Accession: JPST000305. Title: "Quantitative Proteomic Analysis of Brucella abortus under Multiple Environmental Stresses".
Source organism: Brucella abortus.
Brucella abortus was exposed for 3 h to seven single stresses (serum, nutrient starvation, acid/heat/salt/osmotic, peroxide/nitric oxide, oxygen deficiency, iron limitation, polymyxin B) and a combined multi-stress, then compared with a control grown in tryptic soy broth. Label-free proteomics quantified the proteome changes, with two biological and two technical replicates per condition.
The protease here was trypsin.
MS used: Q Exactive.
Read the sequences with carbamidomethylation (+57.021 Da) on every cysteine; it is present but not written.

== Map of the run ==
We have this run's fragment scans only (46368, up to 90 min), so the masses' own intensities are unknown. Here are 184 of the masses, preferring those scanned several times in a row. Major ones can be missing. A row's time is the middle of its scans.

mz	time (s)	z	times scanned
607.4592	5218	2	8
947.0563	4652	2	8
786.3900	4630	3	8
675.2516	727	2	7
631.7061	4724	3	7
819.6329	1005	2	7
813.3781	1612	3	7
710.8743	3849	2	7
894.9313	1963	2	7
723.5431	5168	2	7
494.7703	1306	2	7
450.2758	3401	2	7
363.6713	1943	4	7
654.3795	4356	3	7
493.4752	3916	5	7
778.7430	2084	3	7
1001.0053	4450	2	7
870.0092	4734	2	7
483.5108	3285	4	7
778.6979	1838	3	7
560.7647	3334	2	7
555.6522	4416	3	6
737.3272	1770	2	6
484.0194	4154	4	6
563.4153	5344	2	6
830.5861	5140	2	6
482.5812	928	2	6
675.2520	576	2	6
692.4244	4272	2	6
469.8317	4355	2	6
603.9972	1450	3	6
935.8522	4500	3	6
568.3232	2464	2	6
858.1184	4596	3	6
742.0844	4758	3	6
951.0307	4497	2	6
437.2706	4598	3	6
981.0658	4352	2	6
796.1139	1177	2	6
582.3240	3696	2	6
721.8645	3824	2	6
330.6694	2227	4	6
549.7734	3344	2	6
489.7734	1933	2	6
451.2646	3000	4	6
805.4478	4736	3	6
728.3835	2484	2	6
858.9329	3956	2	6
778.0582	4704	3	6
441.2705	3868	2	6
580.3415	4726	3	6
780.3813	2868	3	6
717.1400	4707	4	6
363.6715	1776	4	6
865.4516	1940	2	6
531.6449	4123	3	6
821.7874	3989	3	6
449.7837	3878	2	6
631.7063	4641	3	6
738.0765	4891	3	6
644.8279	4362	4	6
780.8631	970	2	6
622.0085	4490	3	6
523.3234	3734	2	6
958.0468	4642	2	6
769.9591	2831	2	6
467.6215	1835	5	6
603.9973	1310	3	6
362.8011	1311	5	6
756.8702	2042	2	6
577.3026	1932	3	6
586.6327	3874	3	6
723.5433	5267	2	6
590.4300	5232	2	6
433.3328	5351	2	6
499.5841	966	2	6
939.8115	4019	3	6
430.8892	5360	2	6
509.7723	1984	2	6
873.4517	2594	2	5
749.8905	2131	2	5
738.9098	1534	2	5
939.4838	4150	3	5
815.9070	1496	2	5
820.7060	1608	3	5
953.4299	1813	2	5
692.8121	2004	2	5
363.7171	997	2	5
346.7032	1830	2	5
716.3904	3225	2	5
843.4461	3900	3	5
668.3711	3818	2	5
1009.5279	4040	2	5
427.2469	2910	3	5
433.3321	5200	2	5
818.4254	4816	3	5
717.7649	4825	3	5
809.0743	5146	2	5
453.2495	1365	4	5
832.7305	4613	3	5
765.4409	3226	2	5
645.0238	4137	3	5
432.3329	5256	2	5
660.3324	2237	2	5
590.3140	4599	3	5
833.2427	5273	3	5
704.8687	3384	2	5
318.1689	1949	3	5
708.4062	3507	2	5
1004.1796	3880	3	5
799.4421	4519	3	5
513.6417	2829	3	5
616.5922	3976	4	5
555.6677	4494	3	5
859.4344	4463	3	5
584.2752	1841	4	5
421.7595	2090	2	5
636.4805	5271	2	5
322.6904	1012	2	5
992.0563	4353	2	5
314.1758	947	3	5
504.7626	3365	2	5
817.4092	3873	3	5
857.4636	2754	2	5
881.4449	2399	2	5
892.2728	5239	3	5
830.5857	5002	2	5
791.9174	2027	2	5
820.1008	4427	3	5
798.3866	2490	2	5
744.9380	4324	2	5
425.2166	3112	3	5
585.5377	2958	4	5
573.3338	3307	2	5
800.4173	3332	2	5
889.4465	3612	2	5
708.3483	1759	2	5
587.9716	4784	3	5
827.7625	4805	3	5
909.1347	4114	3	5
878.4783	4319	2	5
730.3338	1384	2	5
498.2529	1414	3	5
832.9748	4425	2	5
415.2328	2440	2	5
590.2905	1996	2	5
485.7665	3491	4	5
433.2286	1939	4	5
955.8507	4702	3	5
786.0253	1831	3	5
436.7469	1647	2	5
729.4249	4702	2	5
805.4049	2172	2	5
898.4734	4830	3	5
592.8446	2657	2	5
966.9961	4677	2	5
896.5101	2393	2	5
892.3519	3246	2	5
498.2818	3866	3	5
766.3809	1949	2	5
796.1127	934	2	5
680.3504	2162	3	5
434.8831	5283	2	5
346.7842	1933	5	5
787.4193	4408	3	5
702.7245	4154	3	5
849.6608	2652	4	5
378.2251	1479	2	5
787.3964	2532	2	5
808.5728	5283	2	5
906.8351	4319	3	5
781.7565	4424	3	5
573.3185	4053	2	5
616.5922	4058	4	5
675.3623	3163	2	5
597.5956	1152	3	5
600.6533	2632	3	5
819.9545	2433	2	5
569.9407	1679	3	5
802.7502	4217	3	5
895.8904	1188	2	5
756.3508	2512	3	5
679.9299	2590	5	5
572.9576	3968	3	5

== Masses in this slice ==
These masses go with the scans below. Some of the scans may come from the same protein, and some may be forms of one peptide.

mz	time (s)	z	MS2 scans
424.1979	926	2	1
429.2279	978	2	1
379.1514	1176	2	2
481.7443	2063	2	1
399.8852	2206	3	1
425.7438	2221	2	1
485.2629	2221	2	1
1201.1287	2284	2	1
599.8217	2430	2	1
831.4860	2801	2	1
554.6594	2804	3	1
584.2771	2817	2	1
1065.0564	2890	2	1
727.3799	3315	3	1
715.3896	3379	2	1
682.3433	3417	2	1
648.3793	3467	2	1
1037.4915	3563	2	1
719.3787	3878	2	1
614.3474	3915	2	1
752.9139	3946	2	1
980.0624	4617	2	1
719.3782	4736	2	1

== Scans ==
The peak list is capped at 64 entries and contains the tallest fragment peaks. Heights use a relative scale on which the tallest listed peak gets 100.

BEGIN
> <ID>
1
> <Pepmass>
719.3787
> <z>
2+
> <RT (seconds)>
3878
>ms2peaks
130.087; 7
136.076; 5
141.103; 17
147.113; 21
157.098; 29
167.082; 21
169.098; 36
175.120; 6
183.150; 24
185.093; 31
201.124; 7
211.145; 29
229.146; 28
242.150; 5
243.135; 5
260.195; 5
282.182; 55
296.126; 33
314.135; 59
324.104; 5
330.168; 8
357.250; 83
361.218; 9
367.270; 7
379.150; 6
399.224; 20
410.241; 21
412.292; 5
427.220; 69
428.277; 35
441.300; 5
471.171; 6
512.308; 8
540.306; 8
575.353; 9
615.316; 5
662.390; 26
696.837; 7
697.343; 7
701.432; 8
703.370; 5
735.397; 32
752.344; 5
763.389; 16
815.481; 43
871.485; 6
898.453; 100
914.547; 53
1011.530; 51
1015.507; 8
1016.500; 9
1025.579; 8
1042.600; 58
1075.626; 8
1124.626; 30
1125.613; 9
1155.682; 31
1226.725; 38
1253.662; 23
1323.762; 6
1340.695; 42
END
First choice: PSELIYCFAPLK, very high, 99%
Source protein: Ribosomal RNA small subunit methyltransferase E (BruAb2_0470, Q578P2)
Explained peaks: y1 +K = 147.113 | y2 +L = 260.195 | y3 +P = 357.250 | y5 +FA = 575.353 | y6 +C = 735.397 | y7 +Y = 898.453 | y8 +I = 1011.530 | y9 +L = 1124.626 | y10 +E = 1253.662 | y11 +S = 1340.695 | b2 +PS = 185.093 | b3 +E = 314.135 | b4 +L = 427.220 | b5 +I = 540.306 | b6 +Y = 703.370 | y1-NH3 = 130.087 | b2-H2O = 167.082 | b3-H2O = 296.126 | a2 = 157.098 | a4 = 399.224 | a5 = 512.308 | int(AP-CO) = 141.103 | int(AP) = 169.098 | int(PL-CO) = 183.150 | int(PL) = 211.145 | int(EL) = 243.135 | int(APL) = 282.182 | int(YC) = 324.104 | int(SEL) = 330.168 | int(YCF) = 471.171 | immonium Y = 136.076

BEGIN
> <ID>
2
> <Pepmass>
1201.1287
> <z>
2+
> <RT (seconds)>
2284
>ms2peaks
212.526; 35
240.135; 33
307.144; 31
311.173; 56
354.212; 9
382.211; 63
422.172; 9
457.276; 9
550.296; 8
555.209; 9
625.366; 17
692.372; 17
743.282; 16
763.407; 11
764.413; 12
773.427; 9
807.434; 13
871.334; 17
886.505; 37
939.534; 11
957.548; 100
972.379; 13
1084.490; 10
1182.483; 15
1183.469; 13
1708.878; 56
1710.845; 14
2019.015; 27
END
First choice: none found

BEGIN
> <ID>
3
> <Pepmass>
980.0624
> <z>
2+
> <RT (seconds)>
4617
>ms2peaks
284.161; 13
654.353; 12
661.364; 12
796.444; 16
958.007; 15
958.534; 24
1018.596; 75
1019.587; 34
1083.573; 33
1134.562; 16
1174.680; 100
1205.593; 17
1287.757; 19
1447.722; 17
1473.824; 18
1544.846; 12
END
First choice: LSTIADALGVSTATVSLALR, high, 90%
Source protein: Hypothetical transcriptional regulator (BruAb2_0250, Q579J8)
Explained peaks: y10 = 1018.596 | y12 +GV = 1174.680 | y13 +L = 1287.757 | y15 +DA = 1473.824 | y16 +A = 1544.846 | b3-H2O = 284.161 | b7-H2O = 654.353

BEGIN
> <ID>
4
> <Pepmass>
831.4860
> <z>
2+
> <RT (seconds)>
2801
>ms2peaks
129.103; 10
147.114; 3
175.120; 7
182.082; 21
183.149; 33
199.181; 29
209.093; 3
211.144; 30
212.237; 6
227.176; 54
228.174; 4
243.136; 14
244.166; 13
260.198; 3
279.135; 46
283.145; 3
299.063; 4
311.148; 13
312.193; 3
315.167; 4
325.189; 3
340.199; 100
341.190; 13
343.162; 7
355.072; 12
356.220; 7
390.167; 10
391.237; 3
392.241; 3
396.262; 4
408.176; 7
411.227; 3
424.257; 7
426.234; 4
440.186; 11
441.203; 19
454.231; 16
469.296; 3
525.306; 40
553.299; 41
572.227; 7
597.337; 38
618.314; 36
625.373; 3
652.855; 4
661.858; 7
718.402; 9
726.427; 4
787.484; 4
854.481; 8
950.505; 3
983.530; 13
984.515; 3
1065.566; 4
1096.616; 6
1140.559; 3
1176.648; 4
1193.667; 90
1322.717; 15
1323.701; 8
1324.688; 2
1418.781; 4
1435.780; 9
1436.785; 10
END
First choice: LLLEPLEQTRPQPK, very high, 99%
Source protein: Ribosomal RNA small subunit methyltransferase E (BruAb2_0470, Q578P2)
Explained peaks: y1 +K = 147.114 | y2 +P = 244.166 | y5 +RPQ = 625.373 | y6 +T = 726.427 | y7 +Q = 854.481 | y8 +E = 983.530 | y9 +L = 1096.616 | y11 +EP = 1322.717 | y11 2+ = 661.858 | y12 +L = 1435.780 | y12 2+ = 718.402 | b2 +LL = 227.176 | b4 +LE = 469.296 | b10 = 1193.667 | b10 2+ = 597.337 | b12 +PQ = 1418.781 | y1-H2O = 129.103 | y11-H2O 2+ = 652.855 | b10-NH3 = 1176.648 | a2 = 199.181 | int(LLE) = 356.220 | y12 isotope = 1436.785

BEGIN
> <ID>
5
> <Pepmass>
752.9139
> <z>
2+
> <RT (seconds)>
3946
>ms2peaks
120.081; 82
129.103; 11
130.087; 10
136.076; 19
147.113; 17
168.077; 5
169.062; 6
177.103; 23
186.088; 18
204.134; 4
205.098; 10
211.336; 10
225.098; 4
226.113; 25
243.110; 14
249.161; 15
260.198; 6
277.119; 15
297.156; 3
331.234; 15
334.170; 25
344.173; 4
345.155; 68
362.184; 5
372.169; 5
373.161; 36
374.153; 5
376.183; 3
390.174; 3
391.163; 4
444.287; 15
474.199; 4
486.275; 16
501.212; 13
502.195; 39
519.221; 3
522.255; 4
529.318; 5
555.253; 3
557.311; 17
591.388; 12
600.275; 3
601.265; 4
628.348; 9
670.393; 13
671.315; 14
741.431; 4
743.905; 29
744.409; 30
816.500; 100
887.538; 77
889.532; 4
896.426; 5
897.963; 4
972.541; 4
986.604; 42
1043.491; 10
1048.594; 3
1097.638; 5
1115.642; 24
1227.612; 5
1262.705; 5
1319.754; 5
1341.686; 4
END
First choice: QGGFEVAPQFLALK, very high, 99%
Source protein: Hypothetical transcriptional regulator (BruAb2_0250, Q579J8)
Explained peaks: y1 +K = 147.113 | y2 +L = 260.198 | y3 +A = 331.234 | y5 +FL = 591.388 | y7 +PQ = 816.500 | y8 +A = 887.538 | y9 +V = 986.604 | y10 +E = 1115.642 | b2 +QG = 186.088 | b3 +G = 243.110 | b4 +F = 390.174 | b5 +E = 519.221 | y1-H2O = 129.103 | y1-NH3 = 130.087 | y10-H2O = 1097.638 | b2-H2O = 168.077 | b2-NH3 = 169.062 | b3-H2O = 225.098 | b4-H2O = 372.169 | b5-H2O = 501.212 | b5-NH3 = 502.195 | b6-H2O = 600.275 | b6-NH3 = 601.265 | b7-H2O = 671.315 | b9-H2O = 896.426 | b10-H2O = 1043.491 | b12-H2O = 1227.612 | b13-NH3 = 1341.686 | a4 = 362.184 | precursor-H2O 2+ = 743.905 | int(GF-CO) = 177.103 | int(GF) = 205.098 | int(FE) = 277.119 | int(APQ) = 297.156 | int(GGFE) = 391.163 | int(PQFL) = 486.275 | int(PQFLA) = 557.311 | int(PQFLAL) = 670.393 | immonium F = 120.081 | precursor-H2O 2+ isotope = 744.409

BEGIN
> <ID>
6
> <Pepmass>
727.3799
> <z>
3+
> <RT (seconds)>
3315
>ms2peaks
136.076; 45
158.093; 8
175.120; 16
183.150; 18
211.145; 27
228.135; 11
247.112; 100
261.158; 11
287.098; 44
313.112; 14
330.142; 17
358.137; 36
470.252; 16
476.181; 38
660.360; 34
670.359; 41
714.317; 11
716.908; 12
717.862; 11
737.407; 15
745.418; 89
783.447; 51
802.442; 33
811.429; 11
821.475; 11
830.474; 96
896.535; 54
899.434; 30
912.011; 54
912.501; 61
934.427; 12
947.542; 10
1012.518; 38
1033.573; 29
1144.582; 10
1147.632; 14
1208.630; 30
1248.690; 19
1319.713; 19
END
First choice: GDNAYGIGLATNHLISLGHTR, very high, 99%
Source protein: Hypothetical transcriptional regulator (BruAb2_0250, Q579J8)
Explained peaks: y1 +R = 175.120 | y4 +GHT = 470.252 | y6 +SL = 670.359 | y7 +I = 783.447 | y8 +L = 896.535 | y9 +H = 1033.573 | y10 +N = 1147.632 | y11 +T = 1248.690 | y12 +A = 1319.713 | y12 2+ = 660.360 | y13 2+ +L = 716.908 | y14 2+ +G = 745.418 | y16 2+ +GI = 830.474 | y17 2+ +Y = 912.011 | b3 +GDN = 287.098 | b4 +A = 358.137 | y1-NH3 = 158.093 | y16-H2O 2+ = 821.475 | a4 = 330.142 | int(GIG) = 228.135 | immonium Y = 136.076

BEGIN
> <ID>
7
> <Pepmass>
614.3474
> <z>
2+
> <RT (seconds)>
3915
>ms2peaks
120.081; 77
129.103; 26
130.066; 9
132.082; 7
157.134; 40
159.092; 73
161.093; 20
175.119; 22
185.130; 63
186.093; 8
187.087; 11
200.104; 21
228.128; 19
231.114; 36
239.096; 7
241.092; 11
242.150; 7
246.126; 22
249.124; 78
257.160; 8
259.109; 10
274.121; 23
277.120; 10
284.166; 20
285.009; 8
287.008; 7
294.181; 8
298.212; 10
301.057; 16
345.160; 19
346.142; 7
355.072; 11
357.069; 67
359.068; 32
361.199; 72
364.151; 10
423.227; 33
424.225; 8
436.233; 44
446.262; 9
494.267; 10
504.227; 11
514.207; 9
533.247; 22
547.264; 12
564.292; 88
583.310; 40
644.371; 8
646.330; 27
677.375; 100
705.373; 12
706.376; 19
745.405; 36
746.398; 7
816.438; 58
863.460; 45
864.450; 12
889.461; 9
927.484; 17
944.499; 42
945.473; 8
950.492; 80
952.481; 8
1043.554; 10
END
First choice: ALVQAVLGDWR, very high, 99%
Source protein: Ribosomal RNA small subunit methyltransferase E (BruAb2_0470, Q578P2)
Explained peaks: y1 +R = 175.119 | y2 +W = 361.199 | y4 +GD = 533.247 | y5 +L = 646.330 | y6 +V = 745.405 | y7 +A = 816.438 | y8 +Q = 944.499 | y9 +V = 1043.554 | b2 +AL = 185.130 | y8-NH3 = 927.484 | a2 = 157.134 | immonium W = 159.092

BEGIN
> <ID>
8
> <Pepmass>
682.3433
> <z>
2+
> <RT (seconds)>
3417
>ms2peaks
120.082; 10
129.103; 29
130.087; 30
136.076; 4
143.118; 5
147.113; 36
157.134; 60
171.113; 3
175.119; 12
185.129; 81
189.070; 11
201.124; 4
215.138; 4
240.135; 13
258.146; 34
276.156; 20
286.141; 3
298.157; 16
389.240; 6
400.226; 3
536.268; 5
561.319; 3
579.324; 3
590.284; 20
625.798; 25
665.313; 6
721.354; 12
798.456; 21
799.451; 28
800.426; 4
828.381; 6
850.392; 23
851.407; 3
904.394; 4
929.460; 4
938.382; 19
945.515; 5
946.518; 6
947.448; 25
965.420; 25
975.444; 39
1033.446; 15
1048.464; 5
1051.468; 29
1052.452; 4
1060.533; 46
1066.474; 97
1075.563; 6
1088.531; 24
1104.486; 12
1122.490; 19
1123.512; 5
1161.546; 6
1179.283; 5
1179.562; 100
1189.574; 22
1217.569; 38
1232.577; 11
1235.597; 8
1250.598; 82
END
First choice: unknown

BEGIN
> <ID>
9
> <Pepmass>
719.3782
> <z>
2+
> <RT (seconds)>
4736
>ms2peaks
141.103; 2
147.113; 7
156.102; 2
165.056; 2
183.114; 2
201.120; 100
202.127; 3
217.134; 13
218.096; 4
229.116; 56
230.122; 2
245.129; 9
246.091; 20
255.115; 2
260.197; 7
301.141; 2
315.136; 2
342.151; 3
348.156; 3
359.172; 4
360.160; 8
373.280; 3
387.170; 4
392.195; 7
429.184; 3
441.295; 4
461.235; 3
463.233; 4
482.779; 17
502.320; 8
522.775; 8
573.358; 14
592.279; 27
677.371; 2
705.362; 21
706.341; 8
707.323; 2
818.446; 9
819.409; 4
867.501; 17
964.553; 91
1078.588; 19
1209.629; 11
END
First choice: DIMNPFFAEILK, very high, 99%
Source protein: Hypothetical transcriptional regulator (BruAb2_0250, Q579J8)
Explained peaks: y1 +K = 147.113 | y2 +L = 260.197 | y3 +I = 373.280 | y4 +E = 502.320 | y5 +A = 573.358 | y7 +FF = 867.501 | y8 +P = 964.553 | y8 2+ = 482.779 | y9 +N = 1078.588 | y10 +M = 1209.629 | b2 +DI = 229.116 | b3 +M = 360.160 | b3-H2O = 342.151 | a2 = 201.120 | int(PF-CO) = 217.134 | int(MN-CO) = 218.096 | int(PF) = 245.129 | int(MN) = 246.091 | int(FAE) = 348.156 | int(IMN) = 359.172 | int(PFF) = 392.195 | int(FAEI) = 461.235 | int(PFFA) = 463.233 | int(PFFAE) = 592.279 | int(PFFAEI) = 705.362

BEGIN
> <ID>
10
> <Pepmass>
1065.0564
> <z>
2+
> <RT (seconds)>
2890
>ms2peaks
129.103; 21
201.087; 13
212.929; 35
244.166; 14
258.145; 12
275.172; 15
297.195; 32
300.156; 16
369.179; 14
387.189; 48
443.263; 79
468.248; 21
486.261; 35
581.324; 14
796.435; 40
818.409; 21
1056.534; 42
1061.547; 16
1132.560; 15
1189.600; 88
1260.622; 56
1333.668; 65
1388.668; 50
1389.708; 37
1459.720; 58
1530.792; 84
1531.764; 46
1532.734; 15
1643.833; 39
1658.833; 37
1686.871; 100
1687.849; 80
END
First choice: unassigned

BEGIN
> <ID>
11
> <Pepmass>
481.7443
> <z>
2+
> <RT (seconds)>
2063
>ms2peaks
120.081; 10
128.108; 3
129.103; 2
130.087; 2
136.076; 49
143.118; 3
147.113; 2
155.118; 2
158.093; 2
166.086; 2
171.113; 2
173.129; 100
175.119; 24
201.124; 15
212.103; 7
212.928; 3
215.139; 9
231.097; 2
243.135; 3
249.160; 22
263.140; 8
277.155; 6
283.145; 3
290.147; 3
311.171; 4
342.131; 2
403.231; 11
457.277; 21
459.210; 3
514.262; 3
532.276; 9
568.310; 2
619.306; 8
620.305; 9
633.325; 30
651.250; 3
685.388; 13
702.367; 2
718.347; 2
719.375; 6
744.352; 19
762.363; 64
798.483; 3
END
First choice: SIETELDR, very high, 99%
Source protein: Hypothetical transcriptional regulator (BruAb2_0250, Q579J8)
Explained peaks: y1 +R = 175.119 | y2 +D = 290.147 | y3 +L = 403.231 | y4 +E = 532.276 | y5 +T = 633.325 | y6 +E = 762.363 | b2 +SI = 201.124 | y1-NH3 = 158.093 | y4-H2O = 514.262 | y6-H2O = 744.352 | a2 = 173.129 | int(IE-CO) = 215.139 | int(ET) = 231.097 | int(IE) = 243.135 | int(TELD) = 459.210

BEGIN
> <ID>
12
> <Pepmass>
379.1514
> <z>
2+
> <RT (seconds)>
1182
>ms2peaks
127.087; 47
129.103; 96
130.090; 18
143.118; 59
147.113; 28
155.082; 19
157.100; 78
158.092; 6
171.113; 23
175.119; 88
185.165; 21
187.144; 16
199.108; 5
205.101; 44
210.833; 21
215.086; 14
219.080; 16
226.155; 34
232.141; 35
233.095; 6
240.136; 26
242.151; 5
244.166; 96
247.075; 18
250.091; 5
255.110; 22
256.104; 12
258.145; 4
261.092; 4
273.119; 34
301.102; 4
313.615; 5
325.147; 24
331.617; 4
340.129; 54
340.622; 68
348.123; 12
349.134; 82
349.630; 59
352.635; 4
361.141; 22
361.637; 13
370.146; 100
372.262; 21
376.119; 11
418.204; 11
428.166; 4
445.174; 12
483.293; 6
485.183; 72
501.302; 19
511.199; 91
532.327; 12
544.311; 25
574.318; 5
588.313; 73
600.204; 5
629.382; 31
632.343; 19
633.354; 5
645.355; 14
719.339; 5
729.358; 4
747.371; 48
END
First choice: not identified

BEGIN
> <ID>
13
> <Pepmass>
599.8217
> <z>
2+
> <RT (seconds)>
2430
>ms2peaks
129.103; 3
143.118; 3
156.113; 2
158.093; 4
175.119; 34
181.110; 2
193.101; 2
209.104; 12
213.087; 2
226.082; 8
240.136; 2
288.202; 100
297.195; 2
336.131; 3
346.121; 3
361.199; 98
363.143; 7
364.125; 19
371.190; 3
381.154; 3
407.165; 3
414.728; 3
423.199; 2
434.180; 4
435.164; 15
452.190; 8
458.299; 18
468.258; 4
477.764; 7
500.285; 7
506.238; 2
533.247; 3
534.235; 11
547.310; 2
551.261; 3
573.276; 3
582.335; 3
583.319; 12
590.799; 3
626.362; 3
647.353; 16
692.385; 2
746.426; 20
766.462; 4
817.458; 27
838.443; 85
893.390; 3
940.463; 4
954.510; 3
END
First choice: AGLEVRPDWR, high, 90%
Source protein: Hypothetical transcriptional regulator (BruAb2_0250, Q579J8)
Explained peaks: y1 +R = 175.119 | y2 +W = 361.199 | y4 +PD = 573.276 | y6 2+ +VR = 414.728 | b4 = 371.190 | b6 +VR = 626.362 | b8 +PD = 838.443 | y1-NH3 = 158.093 | y7-NH3 = 940.463 | int(VRPD) = 468.258
Apparently also in the isolation window: QDHAVFPDIR [z=2] - y2 = 288.202 | b3 = 381.154 | b4 = 452.190 | y4 = 500.285 | b5 = 551.261 | y5 = 647.353 | y7 = 817.458 | y8 = 954.510

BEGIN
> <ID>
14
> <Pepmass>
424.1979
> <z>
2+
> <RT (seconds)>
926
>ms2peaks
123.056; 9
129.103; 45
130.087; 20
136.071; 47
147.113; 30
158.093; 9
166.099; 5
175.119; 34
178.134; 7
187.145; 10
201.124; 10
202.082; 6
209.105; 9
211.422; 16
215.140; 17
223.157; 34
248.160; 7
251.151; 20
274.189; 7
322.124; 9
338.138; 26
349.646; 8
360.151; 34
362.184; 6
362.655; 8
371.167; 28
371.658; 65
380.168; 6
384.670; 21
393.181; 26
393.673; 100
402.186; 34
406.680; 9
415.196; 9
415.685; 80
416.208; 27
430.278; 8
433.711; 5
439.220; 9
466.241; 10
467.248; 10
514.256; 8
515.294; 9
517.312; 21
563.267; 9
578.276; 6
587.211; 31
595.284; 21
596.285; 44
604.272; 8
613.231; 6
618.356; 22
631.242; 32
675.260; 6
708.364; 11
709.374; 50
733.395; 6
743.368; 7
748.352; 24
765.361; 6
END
First choice: unidentified

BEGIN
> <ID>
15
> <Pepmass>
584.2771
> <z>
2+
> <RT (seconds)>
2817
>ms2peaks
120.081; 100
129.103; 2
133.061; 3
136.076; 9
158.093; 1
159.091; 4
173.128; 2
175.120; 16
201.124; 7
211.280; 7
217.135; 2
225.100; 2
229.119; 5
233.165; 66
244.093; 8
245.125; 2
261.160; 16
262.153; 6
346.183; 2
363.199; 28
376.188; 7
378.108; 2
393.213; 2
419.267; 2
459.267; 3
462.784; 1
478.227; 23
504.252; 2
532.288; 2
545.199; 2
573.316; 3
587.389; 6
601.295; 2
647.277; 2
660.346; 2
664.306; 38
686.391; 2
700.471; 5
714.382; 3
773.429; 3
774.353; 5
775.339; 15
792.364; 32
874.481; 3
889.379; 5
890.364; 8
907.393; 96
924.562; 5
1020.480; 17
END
First choice: FLDQWDTSR, very high, 99%
Source protein: Ribosomal RNA small subunit methyltransferase E (BruAb2_0470, Q578P2)
Explained peaks: y1 +R = 175.120 | y2 +S = 262.153 | y3 +T = 363.199 | y4 +D = 478.227 | y5 +W = 664.306 | y6 +Q = 792.364 | y7 +D = 907.393 | y8 +L = 1020.480 | b2 +FL = 261.160 | b3 +D = 376.188 | b4 +Q = 504.252 | y1-NH3 = 158.093 | y2-NH3 = 245.125 | y5-NH3 = 647.277 | y6-H2O = 774.353 | y6-NH3 = 775.339 | y7-NH3 = 890.364 | b7-NH3 = 889.379 | a2 = 233.165 | int(LD-CO) = 201.124 | int(LD) = 229.119 | int(DQ) = 244.093 | int(DQWD) = 545.199 | immonium F = 120.081 | immonium W = 159.091
Apparently also in the isolation window: KGGVSDGIYTSLNIGNR [z=3] - y3 = 346.183 | y4 = 459.267 | y5 = 573.316 | b7 = 601.295 | b8 = 714.382 | y7 = 773.429 | y8 = 874.481

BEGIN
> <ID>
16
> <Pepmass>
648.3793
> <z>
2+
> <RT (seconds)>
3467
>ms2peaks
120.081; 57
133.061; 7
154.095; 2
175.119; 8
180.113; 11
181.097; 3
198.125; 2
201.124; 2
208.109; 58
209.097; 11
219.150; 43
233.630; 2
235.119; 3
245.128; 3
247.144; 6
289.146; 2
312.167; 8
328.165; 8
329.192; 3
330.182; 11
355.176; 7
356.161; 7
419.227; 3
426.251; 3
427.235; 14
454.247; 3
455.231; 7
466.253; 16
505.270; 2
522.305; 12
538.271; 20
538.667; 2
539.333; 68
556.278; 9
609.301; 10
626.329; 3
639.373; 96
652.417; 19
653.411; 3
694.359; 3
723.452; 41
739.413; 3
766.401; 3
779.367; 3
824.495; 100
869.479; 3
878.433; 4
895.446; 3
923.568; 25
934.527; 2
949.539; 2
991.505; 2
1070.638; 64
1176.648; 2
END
First choice: QPFVTAIPLGPR, very high, 99%
Source protein: Ribosomal RNA small subunit methyltransferase E (BruAb2_0470, Q578P2)
Explained peaks: y1 +R = 175.119 | y3 +GP = 329.192 | y5 +PL = 539.333 | y6 +I = 652.417 | y7 +A = 723.452 | y8 +T = 824.495 | y9 +V = 923.568 | y10 +F = 1070.638 | y3-NH3 = 312.167 | y5-NH3 = 522.305 | b2-H2O = 208.109 | b3-H2O = 355.176 | b3-NH3 = 356.161 | b4-H2O = 454.247 | b4-NH3 = 455.231 | b5-NH3 = 556.278 | b6-H2O = 626.329 | b7-H2O = 739.413 | a2 = 198.125 | precursor-H2O 2+ = 639.373 | int(VT) = 201.124 | int(FV-CO) = 219.150 | int(PF) = 245.128 | int(FV) = 247.144 | int(FVTA) = 419.227 | immonium F = 120.081

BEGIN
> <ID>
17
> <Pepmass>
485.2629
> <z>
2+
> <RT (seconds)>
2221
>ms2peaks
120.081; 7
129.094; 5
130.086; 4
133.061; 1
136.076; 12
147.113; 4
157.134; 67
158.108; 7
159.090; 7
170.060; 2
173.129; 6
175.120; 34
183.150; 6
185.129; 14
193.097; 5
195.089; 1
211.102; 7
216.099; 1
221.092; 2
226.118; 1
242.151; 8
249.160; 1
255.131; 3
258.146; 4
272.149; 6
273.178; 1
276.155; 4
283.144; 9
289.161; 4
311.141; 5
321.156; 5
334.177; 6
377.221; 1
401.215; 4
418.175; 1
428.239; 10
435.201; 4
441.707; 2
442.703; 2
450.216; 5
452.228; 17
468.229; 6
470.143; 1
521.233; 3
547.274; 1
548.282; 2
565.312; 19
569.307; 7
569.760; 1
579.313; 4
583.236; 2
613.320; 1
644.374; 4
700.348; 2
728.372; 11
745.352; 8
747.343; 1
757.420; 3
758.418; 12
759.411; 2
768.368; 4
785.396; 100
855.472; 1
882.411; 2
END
First choice: AIGYIYNR, very high, 99%
Source protein: Hypothetical transcriptional regulator (BruAb2_0250, Q579J8)
Explained peaks: y1 +R = 175.120 | y2 +N = 289.161 | y3 +Y = 452.228 | y4 +I = 565.312 | y5 +Y = 728.372 | y6 +G = 785.396 | b2 +AI = 185.129 | b3 +G = 242.151 | y3-NH3 = 435.201 | y4-NH3 = 548.282 | y6-NH3 = 768.368 | a2 = 157.134 | int(GY-CO) = 193.097 | int(GY) = 221.092 | int(IGY) = 334.177 | immonium Y = 136.076

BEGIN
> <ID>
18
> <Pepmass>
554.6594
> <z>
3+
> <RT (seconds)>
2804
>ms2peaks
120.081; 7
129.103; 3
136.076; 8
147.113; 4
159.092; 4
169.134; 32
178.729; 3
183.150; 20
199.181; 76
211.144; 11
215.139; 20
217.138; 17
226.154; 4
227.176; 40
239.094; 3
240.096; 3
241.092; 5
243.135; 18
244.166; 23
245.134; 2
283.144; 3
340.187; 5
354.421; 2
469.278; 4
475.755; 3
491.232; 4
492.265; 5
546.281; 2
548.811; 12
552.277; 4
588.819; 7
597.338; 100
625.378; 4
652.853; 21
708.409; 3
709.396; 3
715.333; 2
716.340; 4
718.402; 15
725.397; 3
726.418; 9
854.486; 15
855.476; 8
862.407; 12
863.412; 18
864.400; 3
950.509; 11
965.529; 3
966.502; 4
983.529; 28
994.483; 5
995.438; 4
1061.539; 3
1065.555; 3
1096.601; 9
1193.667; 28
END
The same neutral mass as scan 4, at another charge and at about the same time. Shared peaks include scan 4's y1, y2, y5, y6, y7, y8, y9 and y12 2+.
First choice: LLLEPLEQTRPQPK, very high, 99%
Source protein: Ribosomal RNA small subunit methyltransferase E (BruAb2_0470, Q578P2)
Explained peaks: y1 +K = 147.113 | y2 +P = 244.166 | y4 +PQ = 469.278 | y5 +R = 625.378 | y6 +T = 726.418 | y7 +Q = 854.486 | y8 +E = 983.529 | y8 2+ = 492.265 | y9 +L = 1096.601 | y9 2+ = 548.811 | y12 2+ +LEP = 718.402 | b2 +LL = 227.176 | y1-H2O = 129.103 | y2-H2O = 226.154 | y6-H2O = 708.409 | y6-NH3 = 709.396 | y8-H2O = 965.529 | y8-NH3 = 966.502 | y10-NH3 2+ = 588.819 | y11-H2O 2+ = 652.853 | a2 = 199.181 | int(PL-CO) = 183.150 | int(PL) = 211.144 | int(LE-CO) = 215.139 | int(LE) = 243.135 | int(LEP) = 340.187 | int(PLEQTR) = 725.397

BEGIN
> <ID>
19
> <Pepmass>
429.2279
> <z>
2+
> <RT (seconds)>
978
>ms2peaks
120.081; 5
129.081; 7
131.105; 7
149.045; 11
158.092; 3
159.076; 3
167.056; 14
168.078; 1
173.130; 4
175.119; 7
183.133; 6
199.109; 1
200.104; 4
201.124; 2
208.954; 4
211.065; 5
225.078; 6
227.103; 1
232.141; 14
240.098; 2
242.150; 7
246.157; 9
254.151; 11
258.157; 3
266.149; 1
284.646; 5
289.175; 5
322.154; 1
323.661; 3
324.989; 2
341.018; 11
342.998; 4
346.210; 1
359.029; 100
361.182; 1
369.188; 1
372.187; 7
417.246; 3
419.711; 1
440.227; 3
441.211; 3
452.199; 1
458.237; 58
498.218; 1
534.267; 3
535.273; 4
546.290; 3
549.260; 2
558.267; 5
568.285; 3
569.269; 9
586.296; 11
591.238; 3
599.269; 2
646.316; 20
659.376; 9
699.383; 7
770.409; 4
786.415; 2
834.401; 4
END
First choice: ASLQPEGR, very high, 99%
Source protein: Ribosomal RNA small subunit methyltransferase E (BruAb2_0470, Q578P2)
Explained peaks: y1 +R = 175.119 | y2 +G = 232.141 | y3 +E = 361.182 | y4 +P = 458.237 | y5 +Q = 586.296 | y6 +L = 699.383 | y7 +S = 786.415 | b2 +AS = 159.076 | y1-NH3 = 158.092 | y4-H2O = 440.227 | y4-NH3 = 441.211 | y5-H2O = 568.285 | y5-NH3 = 569.269 | y5-H2O 2+ = 284.646 | b3-H2O = 254.151

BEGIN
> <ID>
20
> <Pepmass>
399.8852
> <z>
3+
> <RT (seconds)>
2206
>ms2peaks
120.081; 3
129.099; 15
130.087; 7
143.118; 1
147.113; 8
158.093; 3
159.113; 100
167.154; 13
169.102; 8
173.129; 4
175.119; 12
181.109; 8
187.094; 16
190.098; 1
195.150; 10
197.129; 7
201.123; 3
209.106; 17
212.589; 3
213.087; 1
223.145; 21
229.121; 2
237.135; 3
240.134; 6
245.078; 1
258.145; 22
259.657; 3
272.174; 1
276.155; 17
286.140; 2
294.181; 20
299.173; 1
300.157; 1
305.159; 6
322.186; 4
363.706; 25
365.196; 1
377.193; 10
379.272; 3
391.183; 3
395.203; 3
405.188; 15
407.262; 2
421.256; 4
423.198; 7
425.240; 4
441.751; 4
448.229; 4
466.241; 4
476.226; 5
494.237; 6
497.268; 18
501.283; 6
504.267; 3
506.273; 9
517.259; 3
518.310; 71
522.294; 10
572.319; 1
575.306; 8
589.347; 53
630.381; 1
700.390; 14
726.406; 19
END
First choice: SVEGVHAPVFR, very high, 99%
Source protein: Hypothetical transcriptional regulator (BruAb2_0250, Q579J8)
Explained peaks: y1 +R = 175.119 | y2 +F = 322.186 | y3 +V = 421.256 | y4 +P = 518.310 | y4 2+ = 259.657 | y5 +A = 589.347 | y6 +H = 726.406 | y6 2+ = 363.706 | y8 2+ +GV = 441.751 | y9 2+ +E = 506.273 | y1-NH3 = 158.093 | y2-NH3 = 305.159 | y4-NH3 = 501.283 | y5-NH3 = 572.319 | y9-H2O 2+ = 497.268 | a2 = 159.113 | int(HA-CO) = 181.109 | int(PV) = 197.129 | int(VE-CO) = 201.123 | int(HA) = 209.106 | int(VE) = 229.121 | int(VH) = 237.135 | int(VEG) = 286.140 | int(GVHA) = 365.196 | int(EGVH) = 423.198 | immonium F = 120.081

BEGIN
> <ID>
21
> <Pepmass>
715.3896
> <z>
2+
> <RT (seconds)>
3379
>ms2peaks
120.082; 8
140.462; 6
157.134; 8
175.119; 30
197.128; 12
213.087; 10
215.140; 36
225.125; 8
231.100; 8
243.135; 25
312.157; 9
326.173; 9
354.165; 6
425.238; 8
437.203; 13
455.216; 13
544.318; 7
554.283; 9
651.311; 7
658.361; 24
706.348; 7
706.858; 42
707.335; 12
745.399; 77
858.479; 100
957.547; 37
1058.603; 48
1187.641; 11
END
First choice: ELETVLSNLNAAR, very high, 99%
Source protein: Uncharacterized protein (BruAb1_0246, Q57FD1)
Explained peaks: y1 +R = 175.119 | y5 = 544.318 | y6 +N = 658.361 | y7 +S = 745.399 | y8 +L = 858.479 | y9 +V = 957.547 | y10 +T = 1058.603 | y11 +E = 1187.641 | b2 +EL = 243.135 | b2-H2O = 225.125 | b3-H2O = 354.165 | b4-H2O = 455.216 | b5-H2O = 554.283 | a2 = 215.140 | int(ET-H2O) = 213.087 | int(ET) = 231.100

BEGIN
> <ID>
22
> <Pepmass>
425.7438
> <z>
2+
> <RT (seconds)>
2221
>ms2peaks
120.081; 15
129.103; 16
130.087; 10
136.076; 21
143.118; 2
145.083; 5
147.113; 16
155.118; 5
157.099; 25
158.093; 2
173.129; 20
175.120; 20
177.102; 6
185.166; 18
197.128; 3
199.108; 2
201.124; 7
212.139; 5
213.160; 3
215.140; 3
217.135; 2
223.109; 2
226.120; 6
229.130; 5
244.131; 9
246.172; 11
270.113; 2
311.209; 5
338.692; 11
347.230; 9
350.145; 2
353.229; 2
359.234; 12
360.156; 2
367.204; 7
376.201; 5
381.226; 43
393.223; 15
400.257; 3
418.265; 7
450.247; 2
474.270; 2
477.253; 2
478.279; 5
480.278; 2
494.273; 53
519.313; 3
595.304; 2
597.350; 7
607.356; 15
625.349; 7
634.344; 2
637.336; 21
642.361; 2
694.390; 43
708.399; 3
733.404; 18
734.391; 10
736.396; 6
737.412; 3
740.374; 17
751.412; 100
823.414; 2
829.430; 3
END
First choice: not identified

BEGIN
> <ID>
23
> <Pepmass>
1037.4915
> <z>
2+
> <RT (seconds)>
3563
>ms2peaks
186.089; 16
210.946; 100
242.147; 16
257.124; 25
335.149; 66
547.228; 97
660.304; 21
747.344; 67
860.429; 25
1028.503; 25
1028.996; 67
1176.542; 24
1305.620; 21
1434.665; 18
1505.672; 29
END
First choice: ANAIEAAEQCGVLSLPDCR, high, 90%
Source protein: Ribosomal RNA small subunit methyltransferase E (BruAb2_0470, Q578P2)
Explained peaks: y2 +CR = 335.149 | y4 +PD = 547.228 | y6 +SL = 747.344 | y7 +L = 860.429 | y10 +CGV = 1176.542 | b2 +AN = 186.089 | b3 +A = 257.124

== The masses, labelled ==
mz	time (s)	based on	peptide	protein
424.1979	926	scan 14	unknown	-
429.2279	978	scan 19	ASLQPEGR	Ribosomal RNA small subunit methyltransferase E (Q578P2)
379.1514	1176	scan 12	unknown	-
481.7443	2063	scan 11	SIETELDR	Hypothetical transcriptional regulator (Q579J8)
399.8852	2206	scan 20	SVEGVHAPVFR	Hypothetical transcriptional regulator (Q579J8)
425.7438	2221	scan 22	unknown	-
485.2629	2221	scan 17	AIGYIYNR	Hypothetical transcriptional regulator (Q579J8)
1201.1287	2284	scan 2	unknown	-
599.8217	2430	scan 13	AGLEVRPDWR	Hypothetical transcriptional regulator (Q579J8)
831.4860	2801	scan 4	LLLEPLEQTRPQPK	Ribosomal RNA small subunit methyltransferase E (Q578P2)
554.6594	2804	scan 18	LLLEPLEQTRPQPK	Ribosomal RNA small subunit methyltransferase E (Q578P2)
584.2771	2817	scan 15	FLDQWDTSR	Ribosomal RNA small subunit methyltransferase E (Q578P2)
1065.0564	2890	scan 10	unknown	-
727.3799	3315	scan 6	GDNAYGIGLATNHLISLGHTR	Hypothetical transcriptional regulator (Q579J8)
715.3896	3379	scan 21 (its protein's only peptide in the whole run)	ELETVLSNLNAAR	Uncharacterized protein (Q57FD1) (rests on one peptide)
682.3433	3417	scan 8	unknown	-
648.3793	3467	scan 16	QPFVTAIPLGPR	Ribosomal RNA small subunit methyltransferase E (Q578P2)
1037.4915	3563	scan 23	ANAIEAAEQCGVLSLPDCR	Ribosomal RNA small subunit methyltransferase E (Q578P2)
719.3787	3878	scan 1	PSELIYCFAPLK	Ribosomal RNA small subunit methyltransferase E (Q578P2)
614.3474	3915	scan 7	ALVQAVLGDWR	Ribosomal RNA small subunit methyltransferase E (Q578P2)
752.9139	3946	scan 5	QGGFEVAPQFLALK	Hypothetical transcriptional regulator (Q579J8)
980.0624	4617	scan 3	LSTIADALGVSTATVSLALR	Hypothetical transcriptional regulator (Q579J8)
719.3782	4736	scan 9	DIMNPFFAEILK	Hypothetical transcriptional regulator (Q579J8)

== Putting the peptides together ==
- Scans 1, 4, 7, 15, 16, 18, 19 and 23: 7 peptides of Ribosomal RNA small subunit methyltransferase E (BruAb2_0470, Q578P2). These scans cover residues 50-57, 60-85, 124-142, 150-158, 205-216 and 229-239 of its 242 residues.
- Scans 3, 5, 6, 9, 11, 13, 17 and 20: 8 peptides of Hypothetical transcriptional regulator (BruAb2_0250, Q579J8). These scans cover residues 7-26, 45-52, 71-90, 151-182, 209-218 and 226-239 of its 339 residues.